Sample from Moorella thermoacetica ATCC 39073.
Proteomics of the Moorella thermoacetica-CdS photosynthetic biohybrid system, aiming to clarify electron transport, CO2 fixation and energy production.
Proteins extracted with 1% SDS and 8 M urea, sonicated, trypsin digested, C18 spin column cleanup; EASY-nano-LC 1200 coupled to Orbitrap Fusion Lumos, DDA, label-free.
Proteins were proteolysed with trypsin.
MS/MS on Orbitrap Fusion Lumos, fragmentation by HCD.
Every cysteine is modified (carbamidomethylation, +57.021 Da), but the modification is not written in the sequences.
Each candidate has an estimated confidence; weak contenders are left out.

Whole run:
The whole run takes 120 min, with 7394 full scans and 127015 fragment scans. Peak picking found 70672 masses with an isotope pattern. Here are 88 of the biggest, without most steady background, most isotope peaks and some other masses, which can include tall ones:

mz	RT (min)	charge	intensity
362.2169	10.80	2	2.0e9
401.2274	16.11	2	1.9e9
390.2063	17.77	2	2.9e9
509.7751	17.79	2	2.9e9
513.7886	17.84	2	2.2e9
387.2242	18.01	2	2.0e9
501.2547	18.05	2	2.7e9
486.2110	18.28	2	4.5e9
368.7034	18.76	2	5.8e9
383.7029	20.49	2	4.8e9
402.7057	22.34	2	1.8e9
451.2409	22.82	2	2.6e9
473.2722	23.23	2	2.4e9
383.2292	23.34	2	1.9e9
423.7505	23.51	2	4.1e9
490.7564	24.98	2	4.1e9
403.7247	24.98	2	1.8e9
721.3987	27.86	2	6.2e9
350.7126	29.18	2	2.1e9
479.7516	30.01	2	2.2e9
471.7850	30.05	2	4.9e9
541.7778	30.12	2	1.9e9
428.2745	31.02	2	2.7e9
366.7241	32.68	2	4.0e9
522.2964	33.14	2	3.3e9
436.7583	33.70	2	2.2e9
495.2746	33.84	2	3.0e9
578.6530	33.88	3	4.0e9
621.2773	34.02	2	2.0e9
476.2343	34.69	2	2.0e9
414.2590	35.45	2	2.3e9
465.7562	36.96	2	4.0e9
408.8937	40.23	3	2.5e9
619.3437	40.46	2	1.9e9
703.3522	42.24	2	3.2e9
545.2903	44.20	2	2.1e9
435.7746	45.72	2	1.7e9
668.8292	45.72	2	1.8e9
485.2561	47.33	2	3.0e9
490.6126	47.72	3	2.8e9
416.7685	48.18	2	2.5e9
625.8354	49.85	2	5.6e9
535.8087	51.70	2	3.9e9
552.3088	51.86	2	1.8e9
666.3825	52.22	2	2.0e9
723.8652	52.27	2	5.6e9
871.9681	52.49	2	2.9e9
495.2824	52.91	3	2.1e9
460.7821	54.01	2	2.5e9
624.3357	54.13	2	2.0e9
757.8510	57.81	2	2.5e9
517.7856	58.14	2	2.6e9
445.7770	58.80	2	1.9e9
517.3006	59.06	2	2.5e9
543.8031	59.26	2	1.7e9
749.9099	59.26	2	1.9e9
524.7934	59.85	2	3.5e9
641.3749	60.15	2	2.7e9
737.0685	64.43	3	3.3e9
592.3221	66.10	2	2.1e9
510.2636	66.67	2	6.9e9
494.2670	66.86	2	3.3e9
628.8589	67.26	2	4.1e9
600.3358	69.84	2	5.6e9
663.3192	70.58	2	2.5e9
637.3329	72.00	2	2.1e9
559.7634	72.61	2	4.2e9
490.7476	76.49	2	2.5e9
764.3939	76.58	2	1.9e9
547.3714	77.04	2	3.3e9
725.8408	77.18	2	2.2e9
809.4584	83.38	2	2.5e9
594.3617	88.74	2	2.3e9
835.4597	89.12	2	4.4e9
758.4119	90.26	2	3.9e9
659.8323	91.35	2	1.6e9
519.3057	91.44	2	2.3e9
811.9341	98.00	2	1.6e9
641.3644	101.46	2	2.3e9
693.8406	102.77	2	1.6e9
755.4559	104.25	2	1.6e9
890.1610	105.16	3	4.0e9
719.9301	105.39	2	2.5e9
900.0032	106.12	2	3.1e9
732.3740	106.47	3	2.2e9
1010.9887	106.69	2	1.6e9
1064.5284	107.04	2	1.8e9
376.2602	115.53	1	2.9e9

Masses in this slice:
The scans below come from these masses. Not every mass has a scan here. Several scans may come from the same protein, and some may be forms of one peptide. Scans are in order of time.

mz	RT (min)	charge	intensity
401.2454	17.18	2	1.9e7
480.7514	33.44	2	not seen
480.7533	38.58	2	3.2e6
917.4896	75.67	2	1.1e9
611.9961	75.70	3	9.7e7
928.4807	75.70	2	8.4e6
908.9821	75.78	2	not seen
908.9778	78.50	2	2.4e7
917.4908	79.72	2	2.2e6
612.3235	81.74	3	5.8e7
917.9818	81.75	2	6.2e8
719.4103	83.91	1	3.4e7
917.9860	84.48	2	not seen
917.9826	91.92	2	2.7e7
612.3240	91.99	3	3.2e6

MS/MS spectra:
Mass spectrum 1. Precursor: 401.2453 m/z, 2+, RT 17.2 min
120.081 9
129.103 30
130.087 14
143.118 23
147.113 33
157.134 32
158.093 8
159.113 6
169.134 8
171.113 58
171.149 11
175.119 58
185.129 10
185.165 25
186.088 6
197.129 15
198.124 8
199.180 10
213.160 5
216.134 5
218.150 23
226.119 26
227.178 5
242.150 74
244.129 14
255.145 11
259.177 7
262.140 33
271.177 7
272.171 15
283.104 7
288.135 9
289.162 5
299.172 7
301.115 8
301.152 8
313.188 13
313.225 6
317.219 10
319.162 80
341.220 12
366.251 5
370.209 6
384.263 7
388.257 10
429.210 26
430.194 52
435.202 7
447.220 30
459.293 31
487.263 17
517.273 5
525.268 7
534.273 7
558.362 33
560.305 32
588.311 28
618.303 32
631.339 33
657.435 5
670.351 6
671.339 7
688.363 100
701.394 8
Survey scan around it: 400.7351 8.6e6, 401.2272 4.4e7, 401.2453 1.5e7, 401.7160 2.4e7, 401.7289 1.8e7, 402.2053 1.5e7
What it could be:
#1 GSVVAAVAK (prob. 99%)
Source protein: Copper amine oxidase-like protein (Moth_2343, Q2RG10)
Annotated peaks: {"129.103": "y1-H2O", "130.087": "y1-NH3", "147.113": "y1", "216.134": "a3", "218.150": "y2", "226.119": "b3-H2O", "244.129": "b3", "317.219": "y3", "388.257": "y4", "459.293": "y5", "558.362": "y6", "657.435": "y7"}

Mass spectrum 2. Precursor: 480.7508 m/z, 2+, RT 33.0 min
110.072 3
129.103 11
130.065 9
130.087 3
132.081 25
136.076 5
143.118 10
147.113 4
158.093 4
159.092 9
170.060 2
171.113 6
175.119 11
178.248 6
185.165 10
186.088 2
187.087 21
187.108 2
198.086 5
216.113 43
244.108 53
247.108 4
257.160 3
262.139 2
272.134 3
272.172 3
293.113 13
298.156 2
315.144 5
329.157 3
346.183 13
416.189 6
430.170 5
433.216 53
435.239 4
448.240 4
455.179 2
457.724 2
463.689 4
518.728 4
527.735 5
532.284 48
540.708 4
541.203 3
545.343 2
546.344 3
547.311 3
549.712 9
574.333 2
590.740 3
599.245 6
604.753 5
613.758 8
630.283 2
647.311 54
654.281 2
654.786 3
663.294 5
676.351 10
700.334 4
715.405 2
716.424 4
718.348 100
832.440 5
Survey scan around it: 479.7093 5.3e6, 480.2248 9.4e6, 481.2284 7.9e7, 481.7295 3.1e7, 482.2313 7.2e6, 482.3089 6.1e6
What it could be:
#1 GAGVEVSVDK (prob. 90%)
Source protein: Copper amine oxidase-like protein (Moth_2343, Q2RG10)
Annotated peaks: {"129.103": "y1-H2O", "130.087": "y1-NH3", "147.113": "y1", "158.093": "a3", "186.088": "b3", "262.139": "y2", "448.240": "y4", "547.311": "y5", "676.351": "y6", "832.440": "y8"}
Likely co-fragmented peptide: GWADVSGGGR, charge 2, m/z 481.23; its peaks: y1 175.119, b2 244.108, b3 315.144, y4 346.183, b4 430.170, y5 433.216, y6 532.284, y7 647.311, y8 718.348

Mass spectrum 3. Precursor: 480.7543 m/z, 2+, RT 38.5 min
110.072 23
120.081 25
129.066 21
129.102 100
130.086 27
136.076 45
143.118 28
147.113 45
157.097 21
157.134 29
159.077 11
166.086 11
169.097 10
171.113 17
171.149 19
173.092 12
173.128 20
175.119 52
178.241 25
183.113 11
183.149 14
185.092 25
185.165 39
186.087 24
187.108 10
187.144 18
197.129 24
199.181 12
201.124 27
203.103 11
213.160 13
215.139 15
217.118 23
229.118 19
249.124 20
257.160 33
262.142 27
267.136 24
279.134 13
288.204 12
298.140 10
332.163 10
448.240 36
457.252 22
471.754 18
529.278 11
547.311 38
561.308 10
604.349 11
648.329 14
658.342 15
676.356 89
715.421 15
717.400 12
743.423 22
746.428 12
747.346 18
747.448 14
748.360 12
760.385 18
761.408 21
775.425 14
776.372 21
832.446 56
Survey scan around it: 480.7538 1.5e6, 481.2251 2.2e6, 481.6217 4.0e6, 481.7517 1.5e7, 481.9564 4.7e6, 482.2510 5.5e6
The same precursor as scan 2, but 5 min later. Shared peaks include that scan's b3, y1, y2, y4, y5, y6 and y8.
What it could be:
#1 GAGVEVSVDK (prob. 99%)
Source protein: Copper amine oxidase-like protein (Moth_2343, Q2RG10)
Annotated peaks: {"129.066": "b2", "129.102": "y1-H2O", "130.086": "y1-NH3", "147.113": "y1", "186.087": "b3", "262.142": "y2", "448.240": "y4", "471.754": "precursor-H2O(2+)", "547.311": "y5", "658.342": "y6-H2O", "676.356": "y6", "775.425": "y7", "832.446": "y8"}

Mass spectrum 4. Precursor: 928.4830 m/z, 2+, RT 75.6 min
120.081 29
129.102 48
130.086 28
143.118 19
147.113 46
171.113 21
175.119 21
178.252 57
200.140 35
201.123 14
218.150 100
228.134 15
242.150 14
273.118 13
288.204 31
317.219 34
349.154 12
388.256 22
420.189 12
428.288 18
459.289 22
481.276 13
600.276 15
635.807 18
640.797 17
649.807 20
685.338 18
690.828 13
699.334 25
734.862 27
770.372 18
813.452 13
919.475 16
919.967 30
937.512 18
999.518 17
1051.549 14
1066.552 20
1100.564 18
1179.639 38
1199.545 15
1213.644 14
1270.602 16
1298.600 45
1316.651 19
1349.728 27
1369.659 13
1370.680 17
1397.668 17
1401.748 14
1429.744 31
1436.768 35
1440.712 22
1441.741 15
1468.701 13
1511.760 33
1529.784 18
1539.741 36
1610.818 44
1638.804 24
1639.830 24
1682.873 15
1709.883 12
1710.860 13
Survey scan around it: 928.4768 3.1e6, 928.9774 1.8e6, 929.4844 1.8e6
Against scan 1, the neutral mass is about 1054.48 Da heavier. The peaks in common include that scan's y1, y2, y3, y4 and y5. Moved by the same mass: scan 1's b3 to 1298.600 (b13 here).
What it could be:
#1 FSNASGILENGSVVAAVAK, carrying a sodium ion in place of a proton (+21.982 Da) at an undetermined site (prob. 90%)
Source protein: Copper amine oxidase-like protein (Moth_2343, Q2RG10)
Annotated peaks: {"120.081": "imm. F", "129.102": "y1-H2O", "130.086": "y1-NH3", "143.118": "GI-CO internal", "147.113": "y1", "171.113": "GI internal", "200.140": "y2-H2O", "201.123": "y2-NH3", "218.150": "y2", "242.150": "VAA internal", "273.118": "SNA internal", "317.219": "y3", "349.154": "b3", "388.256": "y4", "420.189": "b4", "459.289": "y5", "919.475": "precursor-H2O(2+)", "919.967": "precursor-NH3(2+)", "1066.552": "y11", "1179.639": "y12", "1199.545": "b12", "1270.602": "a13", "1298.600": "b13", "1349.728": "y14", "1397.668": "b14", "1436.768": "y15", "1440.712": "a15", "1468.701": "b15", "1539.741": "b16", "1610.818": "a17", "1638.804": "b17"}

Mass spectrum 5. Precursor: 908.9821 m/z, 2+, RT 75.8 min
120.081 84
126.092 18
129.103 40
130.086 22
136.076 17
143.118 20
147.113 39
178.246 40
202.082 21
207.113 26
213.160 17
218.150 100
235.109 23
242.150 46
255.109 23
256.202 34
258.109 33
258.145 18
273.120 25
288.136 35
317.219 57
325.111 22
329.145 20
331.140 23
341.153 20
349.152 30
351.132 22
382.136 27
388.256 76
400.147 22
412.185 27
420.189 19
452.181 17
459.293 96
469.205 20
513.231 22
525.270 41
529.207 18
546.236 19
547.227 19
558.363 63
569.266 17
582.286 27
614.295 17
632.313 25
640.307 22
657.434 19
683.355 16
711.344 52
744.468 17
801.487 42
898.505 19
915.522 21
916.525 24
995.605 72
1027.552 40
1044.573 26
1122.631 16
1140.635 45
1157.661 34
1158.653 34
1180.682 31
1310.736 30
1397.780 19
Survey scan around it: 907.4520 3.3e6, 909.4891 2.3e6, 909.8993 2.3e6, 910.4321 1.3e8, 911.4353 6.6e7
What it could be: no peptide assigned

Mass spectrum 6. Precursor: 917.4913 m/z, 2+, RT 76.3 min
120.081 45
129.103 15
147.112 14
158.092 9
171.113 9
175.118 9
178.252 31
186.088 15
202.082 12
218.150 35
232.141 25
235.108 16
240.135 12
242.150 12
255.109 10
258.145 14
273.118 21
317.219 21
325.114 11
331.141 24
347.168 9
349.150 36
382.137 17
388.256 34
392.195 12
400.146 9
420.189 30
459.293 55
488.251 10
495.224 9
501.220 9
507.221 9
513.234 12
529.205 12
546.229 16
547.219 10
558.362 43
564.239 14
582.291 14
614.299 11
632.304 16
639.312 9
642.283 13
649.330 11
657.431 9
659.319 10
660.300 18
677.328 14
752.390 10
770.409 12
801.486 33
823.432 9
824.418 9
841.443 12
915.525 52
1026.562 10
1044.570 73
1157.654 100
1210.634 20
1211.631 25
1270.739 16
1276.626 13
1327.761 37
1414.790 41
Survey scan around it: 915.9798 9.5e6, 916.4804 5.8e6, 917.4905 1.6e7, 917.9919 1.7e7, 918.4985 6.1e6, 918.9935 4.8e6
Relative to scan 4, the neutral mass is about 21.98 Da lighter. Shared peaks include that scan's b3, b4, y1, y2, y3, y4 and y5. Moved by the same mass: scan 4's b13 to 1276.626, y11 to 1044.570, y12 to 1157.654, y14 to 1327.761, y15 to 1414.790.
What it could be:
#1 FSNASGILENGSVVAAVAK (prob. 99%)
Source protein: Copper amine oxidase-like protein (Moth_2343, Q2RG10)
Annotated peaks: {"120.081": "imm. F", "129.103": "y1-H2O", "147.112": "y1", "158.092": "NA-CO internal", "171.113": "GI internal", "186.088": "NA internal", "202.082": "SN internal", "218.150": "y2", "235.108": "b2", "240.135": "SGI-H2O internal", "242.150": "VAA internal", "255.109": "SNA-H2O internal", "258.145": "SGI internal", "273.118": "SNA internal", "317.219": "y3", "331.141": "b3-H2O", "349.150": "b3", "388.256": "y4", "392.195": "a4", "420.189": "b4", "459.293": "y5", "507.221": "b5", "546.229": "b6-H2O", "547.219": "b6-NH3", "558.362": "y6", "564.239": "b6", "649.330": "a7", "657.431": "y7", "659.319": "b7-H2O", "660.300": "b7-NH3", "677.328": "b7", "801.486": "y9", "915.525": "y10", "1026.562": "y11-H2O", "1044.570": "y11", "1157.654": "y12", "1270.739": "y13", "1276.626": "b13", "1327.761": "y14", "1414.790": "y15"}

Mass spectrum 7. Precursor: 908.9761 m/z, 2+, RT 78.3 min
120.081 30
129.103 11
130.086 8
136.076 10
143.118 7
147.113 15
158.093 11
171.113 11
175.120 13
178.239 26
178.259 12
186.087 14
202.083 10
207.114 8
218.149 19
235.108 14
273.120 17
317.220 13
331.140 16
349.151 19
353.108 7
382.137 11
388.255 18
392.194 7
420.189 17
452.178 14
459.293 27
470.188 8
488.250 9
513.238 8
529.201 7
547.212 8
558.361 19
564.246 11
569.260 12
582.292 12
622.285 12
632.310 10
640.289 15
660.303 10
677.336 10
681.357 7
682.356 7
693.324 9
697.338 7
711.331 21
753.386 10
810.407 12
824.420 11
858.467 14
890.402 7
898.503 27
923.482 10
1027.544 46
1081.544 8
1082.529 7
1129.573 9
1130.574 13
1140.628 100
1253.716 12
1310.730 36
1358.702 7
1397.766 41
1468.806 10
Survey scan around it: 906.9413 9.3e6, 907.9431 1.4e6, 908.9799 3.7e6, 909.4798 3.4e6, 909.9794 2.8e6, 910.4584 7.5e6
Against scan 6, the neutral mass is about 17.03 Da lighter. Shared peaks include scan 6's b6, b7, y1, y2, y3, y4, y5 and y6. Shifted by that mass: scan 6's y10 to 898.503, y11 to 1027.544, y12 to 1140.628, y13 to 1253.716, y14 to 1310.730.
What it could be:
#1 FSNASGILEN[Ammonia-loss]GSVVAAVAK (prob. 70%)
Source protein: Copper amine oxidase-like protein (Moth_2343, Q2RG10), if the peptide is right
Annotated peaks: {"120.081": "imm. F", "129.103": "y1-H2O", "130.086": "y1-NH3", "143.118": "GI-CO internal", "147.113": "y1", "158.093": "NA-CO internal", "171.113": "GI internal", "186.087": "NA internal", "202.083": "SN internal", "207.114": "a2", "218.149": "y2", "235.108": "b2", "273.120": "SNA internal", "317.220": "y3", "331.140": "b3-H2O", "349.151": "b3", "388.255": "y4", "392.194": "a4", "420.189": "b4", "459.293": "y5", "547.212": "b6-NH3", "558.361": "y6", "564.246": "b6", "660.303": "b7-NH3", "677.336": "b7", "898.503": "y10", "1027.544": "y11", "1140.628": "y12", "1253.716": "y13", "1310.730": "y14", "1397.766": "y15", "1468.806": "y16"}

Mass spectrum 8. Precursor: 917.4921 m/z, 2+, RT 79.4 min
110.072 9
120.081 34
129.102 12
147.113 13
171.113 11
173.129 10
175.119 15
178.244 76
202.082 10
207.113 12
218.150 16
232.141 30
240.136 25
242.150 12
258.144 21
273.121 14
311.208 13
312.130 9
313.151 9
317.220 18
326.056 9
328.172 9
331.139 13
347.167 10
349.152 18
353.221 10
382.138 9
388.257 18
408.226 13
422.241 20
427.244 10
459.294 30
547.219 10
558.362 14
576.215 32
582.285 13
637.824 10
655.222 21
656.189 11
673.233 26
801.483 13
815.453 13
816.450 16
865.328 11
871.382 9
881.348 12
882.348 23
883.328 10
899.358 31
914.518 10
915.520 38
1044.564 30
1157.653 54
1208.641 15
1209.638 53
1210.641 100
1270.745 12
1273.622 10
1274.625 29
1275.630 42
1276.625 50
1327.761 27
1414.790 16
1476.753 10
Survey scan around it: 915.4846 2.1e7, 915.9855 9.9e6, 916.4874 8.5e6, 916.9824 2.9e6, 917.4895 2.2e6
The same precursor as scan 6, but 3 min later. Shared peaks include that scan's y6, y9, y10, y11, y12, y13, y14 and y15.
What it could be:
#1 FSNASGILENGSVVAAVAK (prob. 99%)
Source protein: Copper amine oxidase-like protein (Moth_2343, Q2RG10)
Annotated peaks: {"120.081": "imm. F", "129.102": "y1-H2O", "147.113": "y1", "207.113": "a2", "218.150": "y2", "240.136": "SGI-H2O internal", "242.150": "VAA internal", "258.144": "SGI internal", "273.121": "SNA internal", "317.220": "y3", "331.139": "b3-H2O", "349.152": "b3", "388.257": "y4", "459.294": "y5", "547.219": "b6-NH3", "558.362": "y6", "801.483": "y9", "915.520": "y10", "1044.564": "y11", "1157.653": "y12", "1270.745": "y13", "1276.625": "b13", "1327.761": "y14", "1414.790": "y15"}

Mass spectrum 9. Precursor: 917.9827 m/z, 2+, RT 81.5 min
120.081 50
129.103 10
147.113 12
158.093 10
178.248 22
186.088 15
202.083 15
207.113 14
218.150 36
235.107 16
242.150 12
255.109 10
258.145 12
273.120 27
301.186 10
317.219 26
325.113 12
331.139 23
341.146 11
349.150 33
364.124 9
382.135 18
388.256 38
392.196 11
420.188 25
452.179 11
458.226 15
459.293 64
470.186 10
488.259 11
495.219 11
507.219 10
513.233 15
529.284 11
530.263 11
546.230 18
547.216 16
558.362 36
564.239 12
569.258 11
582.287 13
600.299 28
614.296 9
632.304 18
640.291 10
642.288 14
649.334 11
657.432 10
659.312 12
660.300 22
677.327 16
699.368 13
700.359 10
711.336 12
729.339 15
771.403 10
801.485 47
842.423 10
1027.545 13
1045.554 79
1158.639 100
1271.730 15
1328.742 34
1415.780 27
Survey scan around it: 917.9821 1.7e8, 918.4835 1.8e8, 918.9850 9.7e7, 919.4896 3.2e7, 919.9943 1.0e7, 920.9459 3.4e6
Against scan 8, the neutral mass is about 0.98 Da heavier. The peaks in common include scan 8's b3, y1, y2, y3, y4, y5, y6 and y9. Moved by the same mass: that scan's y11 to 1045.554, y12 to 1158.639, y13 to 1271.730, y14 to 1328.742, y15 to 1415.780.
What it could be:
#1 FSNASGILEN[Deamidated]GSVVAAVAK (prob. 98%)
Source protein: Copper amine oxidase-like protein (Moth_2343, Q2RG10)
Annotated peaks: {"120.081": "imm. F", "129.103": "y1-H2O", "147.113": "y1", "158.093": "NA-CO internal", "186.088": "NA internal", "202.083": "SN internal", "207.113": "a2", "218.150": "y2", "235.107": "b2", "242.150": "VAA internal", "255.109": "SNA-H2O internal", "258.145": "SGI internal", "273.120": "SNA internal", "317.219": "y3", "331.139": "b3-H2O", "349.150": "b3", "388.256": "y4", "392.196": "a4", "420.188": "b4", "459.293": "y5", "507.219": "b5", "546.230": "b6-H2O", "547.216": "b6-NH3", "558.362": "y6", "564.239": "b6", "649.334": "a7", "657.432": "y7", "659.312": "b7-H2O", "660.300": "b7-NH3", "677.327": "b7", "801.485": "y9", "1027.545": "y11-H2O", "1045.554": "y11", "1158.639": "y12", "1271.730": "y13", "1328.742": "y14", "1415.780": "y15"}

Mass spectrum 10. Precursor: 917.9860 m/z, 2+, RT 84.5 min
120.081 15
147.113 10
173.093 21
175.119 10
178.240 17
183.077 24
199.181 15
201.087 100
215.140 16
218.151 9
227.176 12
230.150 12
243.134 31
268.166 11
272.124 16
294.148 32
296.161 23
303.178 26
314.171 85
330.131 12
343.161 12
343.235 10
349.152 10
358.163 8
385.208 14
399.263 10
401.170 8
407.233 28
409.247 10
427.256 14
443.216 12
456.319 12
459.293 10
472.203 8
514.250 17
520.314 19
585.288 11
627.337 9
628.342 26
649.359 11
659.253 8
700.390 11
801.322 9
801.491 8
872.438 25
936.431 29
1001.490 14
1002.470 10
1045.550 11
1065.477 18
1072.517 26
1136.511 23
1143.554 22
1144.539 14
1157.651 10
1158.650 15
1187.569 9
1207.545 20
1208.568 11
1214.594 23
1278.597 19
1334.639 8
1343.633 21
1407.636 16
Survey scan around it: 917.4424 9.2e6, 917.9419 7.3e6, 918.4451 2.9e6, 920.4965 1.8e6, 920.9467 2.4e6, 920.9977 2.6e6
The same precursor as scan 9, but 3 min later. Shared peaks include scan 9's b3, y1, y2, y5, y9, y11 and y12.
What it could be:
#1 FSNASGILEN[Deamidated]GSVVAAVAK (prob. 75%)
Source protein: Copper amine oxidase-like protein (Moth_2343, Q2RG10), if the peptide is right
Annotated peaks: {"120.081": "imm. F", "147.113": "y1", "218.151": "y2", "349.152": "b3", "459.293": "y5", "801.491": "y9", "1045.550": "y11", "1158.650": "y12"}

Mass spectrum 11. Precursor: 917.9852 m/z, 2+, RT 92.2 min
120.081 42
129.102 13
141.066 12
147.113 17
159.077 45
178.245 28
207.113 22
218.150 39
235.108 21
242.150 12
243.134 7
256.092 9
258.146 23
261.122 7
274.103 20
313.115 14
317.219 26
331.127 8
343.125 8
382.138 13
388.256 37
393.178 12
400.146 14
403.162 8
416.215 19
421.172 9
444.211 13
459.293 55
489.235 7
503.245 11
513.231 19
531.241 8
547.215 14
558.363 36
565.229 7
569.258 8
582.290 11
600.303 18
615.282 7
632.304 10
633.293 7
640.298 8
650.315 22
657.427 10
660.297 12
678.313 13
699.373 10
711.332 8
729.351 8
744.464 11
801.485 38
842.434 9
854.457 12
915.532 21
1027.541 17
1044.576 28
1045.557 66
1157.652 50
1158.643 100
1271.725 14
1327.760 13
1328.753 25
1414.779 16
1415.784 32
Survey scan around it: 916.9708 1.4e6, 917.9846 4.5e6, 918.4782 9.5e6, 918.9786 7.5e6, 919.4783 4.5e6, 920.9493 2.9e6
The same precursor as scan 9, but 11 min later. A modification may sit on another residue here, which would move the fragments between the two sites. Recurring here: scan 9's y1, y2, y3, y4, y5, y6, y7 and y9.
What it could be:
#1 FSN[Deamidated]ASGILENGSVVAAVAK (prob. 98%)
Source protein: Copper amine oxidase-like protein (Moth_2343, Q2RG10)
Annotated peaks: {"120.081": "imm. F", "129.102": "y1-H2O", "141.066": "AS-H2O internal", "147.113": "y1", "159.077": "AS internal", "207.113": "a2", "218.150": "y2", "235.108": "b2", "242.150": "VAA internal", "243.134": "LE internal", "256.092": "SN[Deamidated]A-H2O internal", "258.146": "SGI internal", "274.103": "SN[Deamidated]A internal", "317.219": "y3", "331.127": "N[Deamidated]ASG internal", "388.256": "y4", "393.178": "a4", "403.162": "b4-H2O", "421.172": "b4", "459.293": "y5", "547.215": "b6-H2O", "558.363": "y6", "565.229": "b6", "650.315": "a7", "657.427": "y7", "660.297": "b7-H2O", "678.313": "b7", "744.464": "y8", "801.485": "y9", "915.532": "y10", "1027.541": "y11-NH3", "1044.576": "y11", "1157.652": "y12", "1327.760": "y14"}

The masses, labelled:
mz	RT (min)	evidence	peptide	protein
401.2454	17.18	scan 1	GSVVAAVAK	Copper amine oxidase-like protein (Q2RG10)
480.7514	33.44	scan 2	GAGVEVSVDK	Copper amine oxidase-like protein (Q2RG10)
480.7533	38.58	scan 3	GAGVEVSVDK	Copper amine oxidase-like protein (Q2RG10)
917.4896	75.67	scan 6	FSNASGILENGSVVAAVAK	Copper amine oxidase-like protein (Q2RG10)
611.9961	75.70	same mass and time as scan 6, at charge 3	FSNASGILENGSVVAAVAK	Copper amine oxidase-like protein (Q2RG10)
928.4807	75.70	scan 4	FSNASGILENGSVVAAVAK, carrying a sodium ion in place of a proton (+21.982 Da) at an undetermined site	Copper amine oxidase-like protein (Q2RG10)
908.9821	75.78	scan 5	no label	-
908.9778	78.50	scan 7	FSNASGILEN[Ammonia-loss]GSVVAAVAK (uncertain)	Copper amine oxidase-like protein (Q2RG10), if the peptide is right
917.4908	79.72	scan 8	FSNASGILENGSVVAAVAK	Copper amine oxidase-like protein (Q2RG10)
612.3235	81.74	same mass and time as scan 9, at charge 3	FSNASGILEN[Deamidated]GSVVAAVAK	Copper amine oxidase-like protein (Q2RG10)
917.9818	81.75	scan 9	FSNASGILEN[Deamidated]GSVVAAVAK	Copper amine oxidase-like protein (Q2RG10)
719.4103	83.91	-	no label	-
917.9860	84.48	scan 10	FSNASGILEN[Deamidated]GSVVAAVAK (uncertain)	Copper amine oxidase-like protein (Q2RG10), if the peptide is right
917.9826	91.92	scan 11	FSN[Deamidated]ASGILENGSVVAAVAK	Copper amine oxidase-like protein (Q2RG10)
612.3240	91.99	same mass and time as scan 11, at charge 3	FSN[Deamidated]ASGILENGSVVAAVAK	Copper amine oxidase-like protein (Q2RG10)

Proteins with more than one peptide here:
- Scans 1, 2, 3, 4, 6, 8, 9 and 11: 3 peptides of Copper amine oxidase-like protein (Moth_2343, Q2RG10). These scans cover residues 149-177 of its 751 residues. Scans 7 and 10 may belong here too.